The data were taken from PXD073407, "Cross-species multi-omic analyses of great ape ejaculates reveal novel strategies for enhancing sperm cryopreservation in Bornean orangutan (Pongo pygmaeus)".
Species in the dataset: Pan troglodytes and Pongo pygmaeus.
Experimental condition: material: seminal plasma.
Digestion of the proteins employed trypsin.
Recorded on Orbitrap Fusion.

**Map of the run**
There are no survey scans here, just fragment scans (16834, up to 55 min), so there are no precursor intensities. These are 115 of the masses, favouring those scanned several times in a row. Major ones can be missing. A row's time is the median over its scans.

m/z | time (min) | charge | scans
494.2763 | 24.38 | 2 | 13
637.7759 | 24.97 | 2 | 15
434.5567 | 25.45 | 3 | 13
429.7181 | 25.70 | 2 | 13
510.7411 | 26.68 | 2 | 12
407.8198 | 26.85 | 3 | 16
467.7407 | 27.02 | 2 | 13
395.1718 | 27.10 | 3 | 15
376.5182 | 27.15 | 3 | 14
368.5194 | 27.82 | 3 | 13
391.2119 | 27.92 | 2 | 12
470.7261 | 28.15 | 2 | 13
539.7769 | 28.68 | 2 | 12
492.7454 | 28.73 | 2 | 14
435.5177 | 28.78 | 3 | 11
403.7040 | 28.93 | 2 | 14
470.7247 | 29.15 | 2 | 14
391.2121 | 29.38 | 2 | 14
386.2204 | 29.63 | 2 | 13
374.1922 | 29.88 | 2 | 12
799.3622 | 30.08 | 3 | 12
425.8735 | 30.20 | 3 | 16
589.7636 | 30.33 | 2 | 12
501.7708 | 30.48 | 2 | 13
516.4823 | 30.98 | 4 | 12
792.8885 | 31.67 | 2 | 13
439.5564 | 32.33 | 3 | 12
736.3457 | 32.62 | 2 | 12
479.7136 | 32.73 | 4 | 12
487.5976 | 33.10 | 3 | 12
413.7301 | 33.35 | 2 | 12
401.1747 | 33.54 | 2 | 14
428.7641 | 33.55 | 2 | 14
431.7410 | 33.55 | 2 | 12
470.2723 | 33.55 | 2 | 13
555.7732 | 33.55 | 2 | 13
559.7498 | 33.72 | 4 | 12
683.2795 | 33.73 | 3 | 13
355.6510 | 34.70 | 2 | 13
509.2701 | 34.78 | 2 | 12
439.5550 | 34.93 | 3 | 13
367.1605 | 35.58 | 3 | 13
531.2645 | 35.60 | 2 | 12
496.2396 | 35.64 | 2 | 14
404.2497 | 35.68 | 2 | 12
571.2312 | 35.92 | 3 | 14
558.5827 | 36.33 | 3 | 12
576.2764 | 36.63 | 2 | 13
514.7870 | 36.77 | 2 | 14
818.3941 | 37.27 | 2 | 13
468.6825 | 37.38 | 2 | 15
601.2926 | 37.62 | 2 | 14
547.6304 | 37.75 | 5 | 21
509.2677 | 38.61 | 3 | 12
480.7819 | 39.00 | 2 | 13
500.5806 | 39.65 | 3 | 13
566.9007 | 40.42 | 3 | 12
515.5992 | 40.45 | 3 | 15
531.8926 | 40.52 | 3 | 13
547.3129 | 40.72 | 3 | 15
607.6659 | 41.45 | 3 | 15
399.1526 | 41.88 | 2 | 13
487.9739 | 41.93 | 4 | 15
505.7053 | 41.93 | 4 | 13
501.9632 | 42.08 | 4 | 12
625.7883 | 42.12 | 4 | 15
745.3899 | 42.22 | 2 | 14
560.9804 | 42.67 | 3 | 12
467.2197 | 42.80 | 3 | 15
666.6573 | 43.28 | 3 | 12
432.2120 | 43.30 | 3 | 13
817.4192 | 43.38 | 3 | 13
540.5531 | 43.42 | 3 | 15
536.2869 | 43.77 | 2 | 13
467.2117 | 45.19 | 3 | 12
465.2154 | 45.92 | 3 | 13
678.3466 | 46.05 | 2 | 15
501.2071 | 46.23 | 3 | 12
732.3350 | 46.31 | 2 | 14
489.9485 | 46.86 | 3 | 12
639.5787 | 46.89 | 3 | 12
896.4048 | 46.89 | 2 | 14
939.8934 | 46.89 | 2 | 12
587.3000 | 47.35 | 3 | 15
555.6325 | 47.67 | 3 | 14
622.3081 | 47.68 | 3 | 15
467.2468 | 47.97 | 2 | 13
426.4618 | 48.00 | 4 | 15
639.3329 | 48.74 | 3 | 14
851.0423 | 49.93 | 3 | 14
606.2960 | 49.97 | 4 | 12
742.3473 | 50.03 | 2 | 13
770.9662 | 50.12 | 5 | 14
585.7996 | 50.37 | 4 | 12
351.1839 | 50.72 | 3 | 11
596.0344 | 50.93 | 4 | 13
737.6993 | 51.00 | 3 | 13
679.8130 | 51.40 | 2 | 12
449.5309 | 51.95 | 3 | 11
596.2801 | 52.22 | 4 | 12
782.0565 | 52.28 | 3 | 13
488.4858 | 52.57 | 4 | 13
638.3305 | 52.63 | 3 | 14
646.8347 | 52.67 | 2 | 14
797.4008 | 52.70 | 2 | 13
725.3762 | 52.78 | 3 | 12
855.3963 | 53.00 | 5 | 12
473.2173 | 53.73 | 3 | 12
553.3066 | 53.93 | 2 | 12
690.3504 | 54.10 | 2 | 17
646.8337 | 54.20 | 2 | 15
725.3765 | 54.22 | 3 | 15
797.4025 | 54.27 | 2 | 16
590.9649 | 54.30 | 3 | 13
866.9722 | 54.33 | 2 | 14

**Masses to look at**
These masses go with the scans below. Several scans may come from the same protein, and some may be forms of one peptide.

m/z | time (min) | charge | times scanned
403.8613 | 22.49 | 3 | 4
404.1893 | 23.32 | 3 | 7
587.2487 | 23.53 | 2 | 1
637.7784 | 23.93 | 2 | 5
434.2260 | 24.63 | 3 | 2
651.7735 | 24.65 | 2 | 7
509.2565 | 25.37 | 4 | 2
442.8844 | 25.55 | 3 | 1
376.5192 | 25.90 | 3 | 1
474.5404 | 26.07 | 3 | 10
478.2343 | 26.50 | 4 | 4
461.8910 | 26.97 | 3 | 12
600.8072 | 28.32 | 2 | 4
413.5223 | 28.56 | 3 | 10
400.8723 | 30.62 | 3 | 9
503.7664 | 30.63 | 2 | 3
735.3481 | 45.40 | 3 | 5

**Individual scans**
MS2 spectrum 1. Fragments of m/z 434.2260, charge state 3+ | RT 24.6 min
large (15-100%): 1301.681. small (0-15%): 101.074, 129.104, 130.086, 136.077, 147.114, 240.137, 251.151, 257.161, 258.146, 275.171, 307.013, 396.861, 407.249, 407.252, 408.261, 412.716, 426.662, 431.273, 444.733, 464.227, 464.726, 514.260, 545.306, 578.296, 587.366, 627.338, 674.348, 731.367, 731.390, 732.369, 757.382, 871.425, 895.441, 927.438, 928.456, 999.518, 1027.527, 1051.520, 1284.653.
Potential peptides:
1) RLHYGENGVQK 99%
Source protein: Semenogelin I isoform a preproprotein (SEMG1, A4K2P2)
Ions assigned: {"y1-18": 129.104, "y1-17": 130.086, "imm(Y)": 136.077, "y1": 147.114, "y2-18": 257.161, "y2-17": 258.146, "y2": 275.171, "b3": 407.252, "b8^2": 464.227, "y5": 545.306, "b5": 627.338, "y6": 674.348, "y7": 731.367, "b8": 927.438}

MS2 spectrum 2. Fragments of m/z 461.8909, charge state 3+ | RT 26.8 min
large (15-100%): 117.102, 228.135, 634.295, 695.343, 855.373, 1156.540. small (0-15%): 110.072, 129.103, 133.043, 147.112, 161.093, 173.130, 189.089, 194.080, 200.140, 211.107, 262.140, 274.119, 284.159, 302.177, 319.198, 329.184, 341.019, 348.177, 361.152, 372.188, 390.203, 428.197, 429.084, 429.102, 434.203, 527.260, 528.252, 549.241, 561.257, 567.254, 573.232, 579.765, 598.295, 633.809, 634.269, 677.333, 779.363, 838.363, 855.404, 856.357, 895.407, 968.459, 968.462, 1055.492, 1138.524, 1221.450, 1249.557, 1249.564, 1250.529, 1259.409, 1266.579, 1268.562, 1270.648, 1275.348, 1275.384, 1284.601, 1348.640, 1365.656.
Potential peptides:
1) VQTSLC(cam)PAHQDK 99%
Source protein: Semenogelin I isoform a preproprotein (SEMG1, A4K2P2)
Ions assigned: {"imm(H)": 110.072, "y1-18": 129.103, "imm(C(cam))": 133.043, "y1": 147.112, "int TS-28": 161.093, "int TS": 189.089, "a2": 200.140, "b2-17": 211.107, "b2": 228.135, "y2": 262.140, "b3": 329.184, "y6^2": 348.177, "int SLC(cam)": 361.152, "y3-18": 372.188, "y3": 390.203, "y7^2": 428.197, "y4": 527.260, "y9^2": 528.252, "int PAHQD": 549.241, "y5": 598.295, "y11-18^2": 633.809, "y11-17^2": 634.295, "y6-18": 677.333, "y6": 695.343, "y7-17": 838.363, "y7": 855.373, "y8": 968.462, "y9": 1055.492, "y10-18": 1138.524, "y10": 1156.540, "y11-18": 1266.579, "y11": 1284.601}

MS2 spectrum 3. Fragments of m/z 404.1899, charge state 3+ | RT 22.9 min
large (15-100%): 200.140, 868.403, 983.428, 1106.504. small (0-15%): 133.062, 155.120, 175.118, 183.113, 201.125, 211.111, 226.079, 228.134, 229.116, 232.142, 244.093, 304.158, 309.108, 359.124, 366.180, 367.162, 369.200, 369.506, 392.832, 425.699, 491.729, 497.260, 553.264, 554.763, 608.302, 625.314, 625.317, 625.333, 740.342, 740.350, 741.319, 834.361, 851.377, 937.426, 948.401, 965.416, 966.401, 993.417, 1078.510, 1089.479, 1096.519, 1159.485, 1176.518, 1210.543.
Potential peptides:
1) NLN(deam)QDQQHGR 80%
2) NLNQDQQHGR isolated at M+1 15%
Source protein: Semenogelin I isoform a preproprotein (SEMG1, A4K2P2)
Ions assigned under the best match: {"y1": 175.118, "a2": 200.140, "int LN(deam)-28": 201.125, "b2-17": 211.111, "b2": 228.134, "int LN(deam)": 229.116, "y2": 232.142, "int N(deam)Q": 244.093, "y3": 369.200, "y7-18^2": 425.699, "y4": 497.260, "y5": 625.317, "y6": 740.342, "y7-17": 851.377, "y7": 868.403, "y8-18": 965.416, "y8-17": 966.401, "y8": 983.428, "y9-18": 1078.510, "y9": 1096.519}

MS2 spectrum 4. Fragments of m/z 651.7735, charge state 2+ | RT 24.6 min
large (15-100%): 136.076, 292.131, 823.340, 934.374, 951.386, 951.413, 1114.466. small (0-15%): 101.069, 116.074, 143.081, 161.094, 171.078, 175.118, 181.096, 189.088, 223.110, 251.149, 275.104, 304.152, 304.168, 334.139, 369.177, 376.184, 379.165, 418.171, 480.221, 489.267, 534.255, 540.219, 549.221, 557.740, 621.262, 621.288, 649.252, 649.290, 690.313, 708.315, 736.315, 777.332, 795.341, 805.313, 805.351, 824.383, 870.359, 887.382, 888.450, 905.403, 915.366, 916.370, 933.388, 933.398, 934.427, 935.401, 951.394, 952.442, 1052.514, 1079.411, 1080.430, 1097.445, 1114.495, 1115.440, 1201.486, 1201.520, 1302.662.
Potential peptides:
1) TSYQSS(fo)STEER 45%
2) TSYQS(fo)SSTEER 30%
3) TSYQSSS(fo)TEER 15%
Source protein: Semenogelin I isoform a preproprotein (SEMG1, A4K2P2)
Ions assigned under the best match: {"imm(Y)": 136.076, "a2": 161.094, "b2-18": 171.078, "y1": 175.118, "b2": 189.088, "int YQ": 292.131, "y2": 304.168, "b3-18": 334.139, "int SYQ": 379.165, "y4": 534.255, "b5-18": 549.221, "y9^2": 557.740, "y5": 621.288, "y6": 736.315, "y7-18": 805.351, "y7": 823.340, "b8": 870.359, "y8-18": 933.388, "y8-17": 934.374, "y8": 951.394, "y9-17": 1097.445, "y9": 1114.466, "y10": 1201.486}

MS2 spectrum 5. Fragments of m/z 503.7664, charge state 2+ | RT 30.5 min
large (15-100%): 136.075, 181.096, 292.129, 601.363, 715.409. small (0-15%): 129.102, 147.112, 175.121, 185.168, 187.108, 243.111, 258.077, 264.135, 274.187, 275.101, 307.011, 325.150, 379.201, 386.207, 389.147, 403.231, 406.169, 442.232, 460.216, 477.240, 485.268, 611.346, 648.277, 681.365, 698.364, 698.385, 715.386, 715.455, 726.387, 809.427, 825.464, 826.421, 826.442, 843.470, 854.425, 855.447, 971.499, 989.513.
Potential peptides:
1) YQNVVEVR 99%
Source protein: Semenogelin I isoform a preproprotein (SEMG1, A4K2P2)
Ions assigned: {"imm(Y)": 136.075, "y1": 175.121, "int QN": 243.111, "a2": 264.135, "y2": 274.187, "b2-17": 275.101, "b2": 292.129, "y3-17": 386.207, "b3-17": 389.147, "y3": 403.231, "b3": 406.169, "int NVVE": 442.232, "y4-17": 485.268, "y5": 601.363, "y6-17": 698.385, "y6": 715.409, "y7-18": 825.464, "y7-17": 826.442, "y7": 843.470}

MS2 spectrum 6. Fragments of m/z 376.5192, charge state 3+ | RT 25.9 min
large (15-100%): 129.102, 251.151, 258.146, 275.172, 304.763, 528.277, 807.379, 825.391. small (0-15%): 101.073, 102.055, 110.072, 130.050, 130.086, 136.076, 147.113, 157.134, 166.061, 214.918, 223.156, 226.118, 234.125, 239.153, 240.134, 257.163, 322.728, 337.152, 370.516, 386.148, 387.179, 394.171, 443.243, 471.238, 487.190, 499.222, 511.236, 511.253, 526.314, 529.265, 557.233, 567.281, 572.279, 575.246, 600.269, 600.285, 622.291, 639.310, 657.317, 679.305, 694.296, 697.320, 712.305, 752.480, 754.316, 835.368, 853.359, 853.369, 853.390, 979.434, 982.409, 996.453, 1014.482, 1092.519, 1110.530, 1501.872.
Compared with scan 1, the neutral mass is about 173.12 Da lighter. Recurring here: scan 1's y1 and y2. Shifted by that mass: scan 1's b8 to 754.316 (b7 here).
Potential peptides:
1) LHYGEN(-nh3)GVQK 75%
2) something else 25%
Source protein: Semenogelin I isoform a preproprotein (SEMG1, A4K2P2), if the peptide is right
Ions assigned: {"imm(E)": 102.055, "imm(H)": 110.072, "y1-18": 129.102, "y1-17": 130.086, "imm(Y)": 136.076, "y1": 147.113, "a2": 223.156, "b2": 251.151, "y2-18": 257.163, "y2-17": 258.146, "y2": 275.172, "parent-18^3": 370.516, "a4": 443.243, "b4": 471.238, "y9-17^2": 499.222, "y5-17": 511.253, "y5": 528.277, "b5": 600.285, "y6-18": 639.310, "y6": 657.317, "y7-17": 697.320, "b7": 754.316, "a8": 825.391, "b8-18": 835.368, "b8": 853.390, "y9-18": 996.453, "y9": 1014.482}

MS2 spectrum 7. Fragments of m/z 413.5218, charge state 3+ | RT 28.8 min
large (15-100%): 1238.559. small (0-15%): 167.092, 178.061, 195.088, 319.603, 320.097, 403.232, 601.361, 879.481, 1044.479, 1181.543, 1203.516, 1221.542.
Potential peptides: no reliable match

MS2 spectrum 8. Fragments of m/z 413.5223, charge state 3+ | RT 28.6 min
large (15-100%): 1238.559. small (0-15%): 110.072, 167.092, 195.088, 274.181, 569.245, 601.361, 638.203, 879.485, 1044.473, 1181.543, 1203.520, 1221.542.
Potential peptides: no confident match

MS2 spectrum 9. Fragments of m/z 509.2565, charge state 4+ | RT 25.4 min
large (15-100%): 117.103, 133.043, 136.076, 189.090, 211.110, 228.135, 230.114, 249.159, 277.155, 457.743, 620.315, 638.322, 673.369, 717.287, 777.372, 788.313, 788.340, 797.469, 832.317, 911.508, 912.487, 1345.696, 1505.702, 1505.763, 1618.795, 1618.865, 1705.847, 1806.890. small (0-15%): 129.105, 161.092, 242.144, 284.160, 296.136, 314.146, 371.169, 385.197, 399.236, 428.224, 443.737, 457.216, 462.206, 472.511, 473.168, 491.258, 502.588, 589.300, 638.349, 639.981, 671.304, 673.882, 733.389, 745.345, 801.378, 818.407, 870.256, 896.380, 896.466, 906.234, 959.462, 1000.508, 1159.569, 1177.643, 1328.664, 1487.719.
Against scan 2, this peptide measures about 650.35 Da heavier. The peaks in common include that scan's b2. Moved by the same mass: that scan's y1 to 797.469 (y7 here), y2 to 912.487 (y8 here), y6 to 1345.696 (y12 here), y7 to 1505.702 (y13 here), y8 to 1618.795 (y14 here).
Potential peptides:
1) VQTSLC(cam)PAHQDKLQHGSK 99%
Source protein: Semenogelin I isoform a preproprotein (SEMG1, A4K2P2)
Ions assigned: {"imm(C(cam))": 133.043, "b2-17": 211.110, "b2": 228.135, "y7^2": 399.236, "y4": 428.224, "y13^3": 502.588, "y10^2": 589.300, "y7": 797.469, "y8": 912.487, "y17-17^2": 959.462, "y12-17": 1328.664, "y12": 1345.696, "y13-18": 1487.719, "y13": 1505.702, "y14": 1618.795, "y15": 1705.847, "y16": 1806.890}

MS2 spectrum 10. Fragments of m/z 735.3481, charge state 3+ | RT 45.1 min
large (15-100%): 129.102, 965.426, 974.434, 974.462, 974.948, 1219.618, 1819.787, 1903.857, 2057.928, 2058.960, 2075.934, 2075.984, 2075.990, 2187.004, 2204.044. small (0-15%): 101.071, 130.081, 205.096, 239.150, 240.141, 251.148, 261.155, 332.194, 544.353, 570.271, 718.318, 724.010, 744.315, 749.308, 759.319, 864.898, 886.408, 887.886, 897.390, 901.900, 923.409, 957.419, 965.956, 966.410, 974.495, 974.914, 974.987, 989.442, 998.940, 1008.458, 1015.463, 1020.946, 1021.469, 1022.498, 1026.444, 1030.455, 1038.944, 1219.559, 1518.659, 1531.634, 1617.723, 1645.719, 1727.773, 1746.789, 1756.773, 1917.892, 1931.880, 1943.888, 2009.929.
Potential peptides:
1) KQGGSQSSYVLQTEELVANK, carrying a calcium ion in place of two protons (+37.947 Da) at an undetermined site 40%
2) something else 60%
Source protein: Semenogelin I isoform a preproprotein (SEMG1, A4K2P2), if the peptide is right
Ions assigned: {"imm(Q)": 101.071, "y1-18": 129.102, "b2-18": 239.150, "y2": 261.155, "y3": 332.194, "y5": 544.353, "y15-18^2": 864.898, "b9": 923.409, "y18-17^2": 965.956, "y18^2": 974.462, "b19-17^2": 1020.946, "b10": 1022.498, "y15": 1746.789, "b16-17": 1756.773, "b18": 1943.888, "b19": 2057.928, "y19-17": 2058.960, "y19": 2075.934, "parent": 2204.044}

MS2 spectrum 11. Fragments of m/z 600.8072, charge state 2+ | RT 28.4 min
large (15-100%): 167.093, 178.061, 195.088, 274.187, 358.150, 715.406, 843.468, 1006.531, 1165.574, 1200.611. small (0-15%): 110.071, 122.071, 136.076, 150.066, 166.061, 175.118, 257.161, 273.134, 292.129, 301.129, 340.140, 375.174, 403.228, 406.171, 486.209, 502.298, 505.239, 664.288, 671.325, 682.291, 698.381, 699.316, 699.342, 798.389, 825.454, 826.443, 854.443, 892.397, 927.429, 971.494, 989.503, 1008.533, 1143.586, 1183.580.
Compared with scan 5, the neutral mass is about 194.08 Da heavier. Shared peaks include scan 5's y1, y2, y3, y6 and y7. Shifted by that mass: that scan's b2 to 486.209 (b4 here).
Potential peptides:
1) GHYQNVVEVR 99%
Source protein: Semenogelin I isoform a preproprotein (SEMG1, A4K2P2)
Ions assigned: {"imm(H)": 110.071, "imm(Y)": 136.076, "a2": 167.093, "y1": 175.118, "b2": 195.088, "y2-17": 257.161, "int HY-28": 273.134, "y2": 274.187, "int YQ": 292.129, "int HY": 301.129, "b3-18": 340.140, "b3": 358.150, "y3": 403.228, "int YQN": 406.171, "b4": 486.209, "y4": 502.298, "b9-17^2": 505.239, "a6": 671.325, "b6-17": 682.291, "y6-17": 698.381, "b6": 699.316, "y6": 715.406, "b7": 798.389, "y7-18": 825.454, "y7-17": 826.443, "y7": 843.468, "b8": 927.429, "y8-17": 989.503, "y8": 1006.531, "y9": 1143.586, "parent": 1200.611}

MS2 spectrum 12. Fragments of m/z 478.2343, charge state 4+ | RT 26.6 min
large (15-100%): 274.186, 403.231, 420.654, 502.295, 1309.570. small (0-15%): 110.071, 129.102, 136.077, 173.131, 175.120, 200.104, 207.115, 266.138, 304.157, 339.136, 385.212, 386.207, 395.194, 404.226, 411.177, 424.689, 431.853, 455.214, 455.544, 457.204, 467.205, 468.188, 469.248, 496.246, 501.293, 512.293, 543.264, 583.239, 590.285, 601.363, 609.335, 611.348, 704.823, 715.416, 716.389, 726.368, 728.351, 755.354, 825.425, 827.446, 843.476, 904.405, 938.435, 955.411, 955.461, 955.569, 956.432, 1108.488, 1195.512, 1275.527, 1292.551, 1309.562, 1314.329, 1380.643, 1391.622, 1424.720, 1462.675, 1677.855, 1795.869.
Potential peptides:
1) NSHQN(deam)KGHYQNVVEVR 40%
2) N(deam)SHQNKGHYQNVVEVR 35%
3) NSHQ(deam)NKGHYQNVVEVR 15%
Source protein: Semenogelin I isoform a preproprotein (SEMG1, A4K2P2)
Ions assigned under the best match: {"imm(H)": 110.071, "imm(Y)": 136.077, "y1": 175.120, "y2": 274.186, "b3": 339.136, "y3-18": 385.212, "y3-17": 386.207, "y3": 403.231, "b4": 467.205, "int SHQN(deam)": 468.188, "y4": 502.295, "y5": 601.363, "b12^2": 704.823, "y6": 715.416, "y7": 843.476, "b8": 904.405, "b10": 1195.512, "b11-17": 1292.551, "b11": 1309.570, "b12-17": 1391.622, "y15": 1795.869}

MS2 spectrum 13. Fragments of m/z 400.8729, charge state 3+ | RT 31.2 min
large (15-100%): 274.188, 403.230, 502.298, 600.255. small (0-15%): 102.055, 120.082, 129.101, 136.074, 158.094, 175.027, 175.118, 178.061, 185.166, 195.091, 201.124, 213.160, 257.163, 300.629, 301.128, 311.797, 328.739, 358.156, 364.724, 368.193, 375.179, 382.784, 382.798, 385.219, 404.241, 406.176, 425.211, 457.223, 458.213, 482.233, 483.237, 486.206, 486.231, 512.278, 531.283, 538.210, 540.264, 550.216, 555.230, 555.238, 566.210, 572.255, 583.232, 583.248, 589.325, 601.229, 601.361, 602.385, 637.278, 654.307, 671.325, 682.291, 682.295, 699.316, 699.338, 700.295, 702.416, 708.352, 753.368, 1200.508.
Same neutral mass as scan 11, at another charge, but 3 min later. Shared peaks include scan 11's b2, b3, b4, b6, y1, y2, y3 and y4.
Potential peptides:
1) GHYQNVVEVR 99%
Source protein: Semenogelin I isoform a preproprotein (SEMG1, A4K2P2)
Ions assigned: {"imm(E)": 102.055, "imm(Y)": 136.074, "y1-17": 158.094, "y1": 175.118, "b2": 195.091, "y2-17": 257.163, "y2": 274.188, "b5^2": 300.629, "int HY": 301.128, "b3": 358.156, "y3-18": 385.219, "y3": 403.230, "a4": 458.213, "b4": 486.206, "y4": 502.298, "a5": 572.255, "b5-17": 583.232, "b5": 600.255, "y5": 601.361, "a6": 671.325, "b6-17": 682.295, "b6": 699.316}

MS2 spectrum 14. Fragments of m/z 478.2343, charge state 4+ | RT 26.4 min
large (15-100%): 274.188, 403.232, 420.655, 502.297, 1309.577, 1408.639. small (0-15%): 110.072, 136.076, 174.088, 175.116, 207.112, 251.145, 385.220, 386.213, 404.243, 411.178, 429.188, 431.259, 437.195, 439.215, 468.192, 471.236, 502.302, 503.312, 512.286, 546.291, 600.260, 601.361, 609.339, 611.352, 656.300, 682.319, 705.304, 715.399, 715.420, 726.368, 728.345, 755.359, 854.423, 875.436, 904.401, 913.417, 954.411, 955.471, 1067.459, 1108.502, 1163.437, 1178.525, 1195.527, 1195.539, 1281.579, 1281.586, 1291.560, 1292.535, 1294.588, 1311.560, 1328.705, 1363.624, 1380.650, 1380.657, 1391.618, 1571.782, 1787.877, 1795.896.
Compared with scan 11, the neutral mass is about 709.31 Da heavier. The peaks in common include that scan's y1, y2, y3, y4 and y6. Shifted by that mass: scan 11's b2 to 904.401 (b8 here), b3 to 1067.459 (b9 here), b4 to 1195.527 (b10 here), b6 to 1408.639 (b12 here).
Potential peptides:
1) N(deam)SHQNKGHYQNVVEVR 75%
2) NSHQ(deam)NKGHYQNVVEVR 10%
3) NSHQN(deam)KGHYQNVVEVR 10%
Source protein: Semenogelin I isoform a preproprotein (SEMG1, A4K2P2)
Ions assigned under the best match: {"imm(H)": 110.072, "imm(Y)": 136.076, "y1": 175.116, "y2": 274.188, "y3-18": 385.220, "y3": 403.232, "int HYQ": 429.188, "b11^3": 437.195, "b4": 468.192, "y4": 502.297, "y5": 601.361, "y6": 715.420, "y14^2": 854.423, "b8": 904.401, "parent^2": 955.471, "b9": 1067.459, "b10": 1195.527, "a11": 1281.579, "b11-18": 1291.560, "b11-17": 1292.535, "b11": 1309.577, "y11": 1328.705, "a12": 1380.650, "b12-17": 1391.618, "b12": 1408.639}

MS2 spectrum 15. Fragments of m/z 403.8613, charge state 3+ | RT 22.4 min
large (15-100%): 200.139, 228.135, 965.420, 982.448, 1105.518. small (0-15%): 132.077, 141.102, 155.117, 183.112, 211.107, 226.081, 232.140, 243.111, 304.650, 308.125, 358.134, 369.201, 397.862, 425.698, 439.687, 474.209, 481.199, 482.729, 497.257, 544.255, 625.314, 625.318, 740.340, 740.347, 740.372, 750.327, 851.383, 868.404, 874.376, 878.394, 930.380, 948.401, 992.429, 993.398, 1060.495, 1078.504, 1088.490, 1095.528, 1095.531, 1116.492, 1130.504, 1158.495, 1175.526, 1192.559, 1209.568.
Potential peptides:
1) NLNQDQQHGR 99%
Source protein: Semenogelin I isoform a preproprotein (SEMG1, A4K2P2)
Ions assigned: {"a2": 200.139, "b2-17": 211.107, "b2": 228.135, "y2": 232.140, "int NQ": 243.111, "y5-17^2": 304.650, "int NQD": 358.134, "y3": 369.201, "parent-18^3": 397.862, "y7-18^2": 425.698, "y4": 497.257, "y5": 625.318, "y6": 740.340, "y7-17": 851.383, "y7": 868.404, "y8-17": 965.420, "y8": 982.448, "y9-17": 1078.504, "y9": 1095.528, "parent": 1209.568}

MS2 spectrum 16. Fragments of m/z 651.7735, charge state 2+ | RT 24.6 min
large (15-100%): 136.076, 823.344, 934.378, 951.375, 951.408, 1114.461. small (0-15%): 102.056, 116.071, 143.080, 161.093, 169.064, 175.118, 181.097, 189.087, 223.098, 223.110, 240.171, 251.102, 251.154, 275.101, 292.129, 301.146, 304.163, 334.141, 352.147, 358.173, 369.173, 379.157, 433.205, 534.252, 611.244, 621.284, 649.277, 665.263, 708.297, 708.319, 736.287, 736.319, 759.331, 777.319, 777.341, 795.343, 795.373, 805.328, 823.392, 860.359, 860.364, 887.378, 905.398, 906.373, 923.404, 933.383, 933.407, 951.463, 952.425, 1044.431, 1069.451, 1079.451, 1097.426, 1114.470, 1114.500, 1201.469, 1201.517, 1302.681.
Potential peptides:
1) TSYQS(fo)SSTEER 55%
2) TSYQSS(fo)STEER 25%
3) TSYQSSS(fo)TEER 10%
Source protein: Semenogelin I isoform a preproprotein (SEMG1, A4K2P2)
Ions assigned under the best match: {"imm(E)": 102.056, "imm(Y)": 136.076, "a2": 161.093, "y1": 175.118, "b2": 189.087, "int SY-28": 223.110, "int SY": 251.102, "int YQ": 292.129, "y2": 304.163, "b3-18": 334.141, "b3": 352.147, "y3": 433.205, "y4": 534.252, "y5": 621.284, "y6": 708.319, "y7-18": 805.328, "y7": 823.344, "y8-18": 933.383, "y8-17": 934.378, "y8": 951.408, "y9-17": 1097.426, "y9": 1114.461, "y10": 1201.517}

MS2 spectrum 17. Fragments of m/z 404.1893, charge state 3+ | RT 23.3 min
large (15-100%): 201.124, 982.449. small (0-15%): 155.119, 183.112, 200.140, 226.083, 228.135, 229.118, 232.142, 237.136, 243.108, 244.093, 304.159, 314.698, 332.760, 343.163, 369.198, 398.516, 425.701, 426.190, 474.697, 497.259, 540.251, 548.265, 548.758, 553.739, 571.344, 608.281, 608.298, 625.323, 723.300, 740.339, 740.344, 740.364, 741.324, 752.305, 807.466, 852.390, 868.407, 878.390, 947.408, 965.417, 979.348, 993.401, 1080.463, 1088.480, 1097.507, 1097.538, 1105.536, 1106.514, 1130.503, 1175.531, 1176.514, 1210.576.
Compared with scan 15, the neutral mass is about 0.98 Da heavier. Shared peaks include that scan's y2, y3, y4, y5, y6, y7 and y8. Moved by the same mass: scan 15's b2 to 229.118.
Potential peptides:
1) N(deam)LNQDQQHGR 65%
2) NLNQDQQHGR isolated at M+1 10%
3) NLN(deam)QDQQHGR 10%
4) something else 15%
Source protein: Semenogelin I isoform a preproprotein (SEMG1, A4K2P2)
Ions assigned under the best match: {"int LN-28": 200.140, "a2": 201.124, "int LN": 228.135, "b2": 229.118, "y2": 232.142, "int NQ": 243.108, "int QD": 244.093, "b3": 343.163, "y3": 369.198, "parent-17^3": 398.516, "y7-18^2": 425.701, "y7-17^2": 426.190, "y4": 497.259, "y9^2": 548.265, "y5-17": 608.298, "y5": 625.323, "y6": 740.344, "y7": 868.407, "y8-17": 965.417, "y8": 982.449}

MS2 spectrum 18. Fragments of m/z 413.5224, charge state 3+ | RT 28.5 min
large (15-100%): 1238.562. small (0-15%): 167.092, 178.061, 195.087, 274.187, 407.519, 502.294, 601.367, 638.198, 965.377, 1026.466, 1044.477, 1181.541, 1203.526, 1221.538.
Potential peptides: no confident match

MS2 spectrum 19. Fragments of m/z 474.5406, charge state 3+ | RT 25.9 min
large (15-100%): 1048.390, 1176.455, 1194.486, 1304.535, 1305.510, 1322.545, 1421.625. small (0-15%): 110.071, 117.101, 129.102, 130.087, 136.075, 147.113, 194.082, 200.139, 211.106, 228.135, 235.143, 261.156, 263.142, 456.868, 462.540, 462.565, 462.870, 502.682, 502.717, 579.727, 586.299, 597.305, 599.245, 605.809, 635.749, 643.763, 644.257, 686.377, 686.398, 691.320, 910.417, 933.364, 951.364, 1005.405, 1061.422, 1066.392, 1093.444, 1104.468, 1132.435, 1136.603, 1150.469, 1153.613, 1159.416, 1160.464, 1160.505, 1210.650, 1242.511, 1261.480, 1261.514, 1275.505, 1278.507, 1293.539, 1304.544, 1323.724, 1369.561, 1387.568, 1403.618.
Potential peptides: no peptide assigned

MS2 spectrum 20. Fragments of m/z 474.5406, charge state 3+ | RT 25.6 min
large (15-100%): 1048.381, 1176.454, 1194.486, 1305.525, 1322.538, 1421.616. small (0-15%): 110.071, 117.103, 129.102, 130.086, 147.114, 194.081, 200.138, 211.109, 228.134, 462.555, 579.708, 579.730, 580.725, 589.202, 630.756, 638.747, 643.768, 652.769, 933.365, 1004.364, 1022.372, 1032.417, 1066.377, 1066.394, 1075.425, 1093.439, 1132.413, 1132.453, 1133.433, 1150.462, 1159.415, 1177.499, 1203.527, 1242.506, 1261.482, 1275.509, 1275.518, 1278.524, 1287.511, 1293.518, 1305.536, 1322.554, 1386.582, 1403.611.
Potential peptides: no peptide assigned

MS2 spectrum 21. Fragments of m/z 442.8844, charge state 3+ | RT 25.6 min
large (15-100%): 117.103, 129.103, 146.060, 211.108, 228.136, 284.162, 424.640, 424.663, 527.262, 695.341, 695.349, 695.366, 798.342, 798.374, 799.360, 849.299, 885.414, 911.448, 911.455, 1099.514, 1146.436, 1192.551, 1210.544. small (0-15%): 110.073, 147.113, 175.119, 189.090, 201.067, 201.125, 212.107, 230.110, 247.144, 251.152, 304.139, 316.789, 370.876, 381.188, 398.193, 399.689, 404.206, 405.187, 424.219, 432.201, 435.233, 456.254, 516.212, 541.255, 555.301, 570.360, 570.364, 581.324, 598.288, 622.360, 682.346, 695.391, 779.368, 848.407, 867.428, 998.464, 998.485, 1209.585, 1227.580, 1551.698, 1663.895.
Compared with scan 2, the neutral mass is about 57.02 Da lighter. Recurring here: that scan's b2, y1, y4, y5 and y6. Moved by the same mass, divided by the ion's charge: that scan's y7 to 798.342, y7^2 to 399.689, y8 to 911.448, y9 to 998.464, y10 to 1099.514.
Potential peptides:
1) VQTSLCPAHQDK 99%
Source protein: Semenogelin I isoform a preproprotein (SEMG1, A4K2P2)
Ions assigned: {"imm(H)": 110.073, "y1-18": 129.103, "y1": 147.113, "b2-17": 211.108, "b2": 228.136, "y7^2": 399.689, "y4": 527.262, "y10-18^2": 541.255, "y5": 598.288, "y6": 695.349, "y7": 798.342, "y8": 911.448, "y9": 998.464, "y10": 1099.514, "y11-18": 1209.585, "y11-17": 1210.544, "y11": 1227.580}

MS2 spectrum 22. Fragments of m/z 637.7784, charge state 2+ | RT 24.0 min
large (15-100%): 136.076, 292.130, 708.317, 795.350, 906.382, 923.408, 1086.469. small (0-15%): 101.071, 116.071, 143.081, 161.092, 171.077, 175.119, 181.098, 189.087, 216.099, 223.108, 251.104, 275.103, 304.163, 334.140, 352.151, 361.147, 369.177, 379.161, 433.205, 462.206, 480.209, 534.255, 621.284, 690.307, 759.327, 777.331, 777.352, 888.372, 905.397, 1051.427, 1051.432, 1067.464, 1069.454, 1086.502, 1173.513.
Potential peptides:
1) TSYQSSSTEER 90%
Source protein: Semenogelin I isoform a preproprotein (SEMG1, A4K2P2)
Ions assigned: {"imm(Q)": 101.071, "imm(Y)": 136.076, "a2": 161.092, "b2-18": 171.077, "y1": 175.119, "b2": 189.087, "int QS": 216.099, "int SY-28": 223.108, "int SY": 251.104, "int YQ": 292.130, "y2": 304.163, "b3-18": 334.140, "b3": 352.151, "int SYQ": 379.161, "y3": 433.205, "y8^2": 462.206, "b4": 480.209, "y4": 534.255, "y5": 621.284, "y6-18": 690.307, "y6": 708.317, "y7-18": 777.331, "y7": 795.350, "y8-18": 905.397, "y8-17": 906.382, "y8": 923.408, "y9-17": 1069.454, "y9": 1086.469, "y10": 1173.513}

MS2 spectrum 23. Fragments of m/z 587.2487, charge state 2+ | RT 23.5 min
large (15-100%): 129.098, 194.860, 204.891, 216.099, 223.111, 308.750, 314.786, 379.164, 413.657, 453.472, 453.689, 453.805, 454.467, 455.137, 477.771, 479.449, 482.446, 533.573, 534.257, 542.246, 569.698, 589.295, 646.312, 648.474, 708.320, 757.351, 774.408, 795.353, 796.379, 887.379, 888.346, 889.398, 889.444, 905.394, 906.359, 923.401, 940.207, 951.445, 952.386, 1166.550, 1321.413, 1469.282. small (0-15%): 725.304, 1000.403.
Compared with scan 22, the neutral mass is about 101.06 Da lighter. Recurring here: scan 22's y4, y6 and y7.
Potential peptides:
1) SYQSSSTEER 85%
2) something else 15%
Source protein: Semenogelin I isoform a preproprotein (SEMG1, A4K2P2)
Ions assigned: {"a2": 223.111, "b3": 379.164, "y4": 534.257, "y6": 708.320, "y7": 795.353, "y8-18": 905.394}

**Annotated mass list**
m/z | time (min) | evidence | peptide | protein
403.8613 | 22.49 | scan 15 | NLNQDQQHGR | SEMG1
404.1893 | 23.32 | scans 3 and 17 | NLN(deam)QDQQHGR (uncertain) | SEMG1
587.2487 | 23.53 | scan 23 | SYQSSSTEER | SEMG1
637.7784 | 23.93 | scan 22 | TSYQSSSTEER | SEMG1
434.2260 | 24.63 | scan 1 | RLHYGENGVQK | SEMG1
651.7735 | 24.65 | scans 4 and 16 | TSYQS(fo)SSTEER (site uncertain) | SEMG1
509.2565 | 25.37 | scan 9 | VQTSLC(cam)PAHQDKLQHGSK | SEMG1
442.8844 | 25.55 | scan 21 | VQTSLCPAHQDK | SEMG1
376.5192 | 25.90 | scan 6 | LHYGEN(-nh3)GVQK (uncertain) | SEMG1, if the peptide is right
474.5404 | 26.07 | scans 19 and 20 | unknown | -
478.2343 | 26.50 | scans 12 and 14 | N(deam)SHQNKGHYQNVVEVR (site uncertain) | SEMG1
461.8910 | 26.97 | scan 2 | VQTSLC(cam)PAHQDK | SEMG1
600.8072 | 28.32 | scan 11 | GHYQNVVEVR | SEMG1
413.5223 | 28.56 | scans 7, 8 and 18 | unknown | -
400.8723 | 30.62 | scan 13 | GHYQNVVEVR | SEMG1
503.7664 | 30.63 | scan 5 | YQNVVEVR | SEMG1
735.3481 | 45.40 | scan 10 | KQGGSQSSYVLQTEELVANK, carrying a calcium ion in place of two protons (+37.947 Da) at an undetermined site (only a guess) | SEMG1, if the peptide is right

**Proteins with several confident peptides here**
- Scans 1, 2, 3, 4, 5, 9, 11, 12, 13, 14, 15, 16, 17, 21, 22 and 23: 9 peptides of Semenogelin I isoform a preproprotein (SEMG1, A4K2P2). These scans cover residues 212-227, 234-251, 272-281 and 286-307 of its 702 residues. Scans 6 and 10 may belong here too.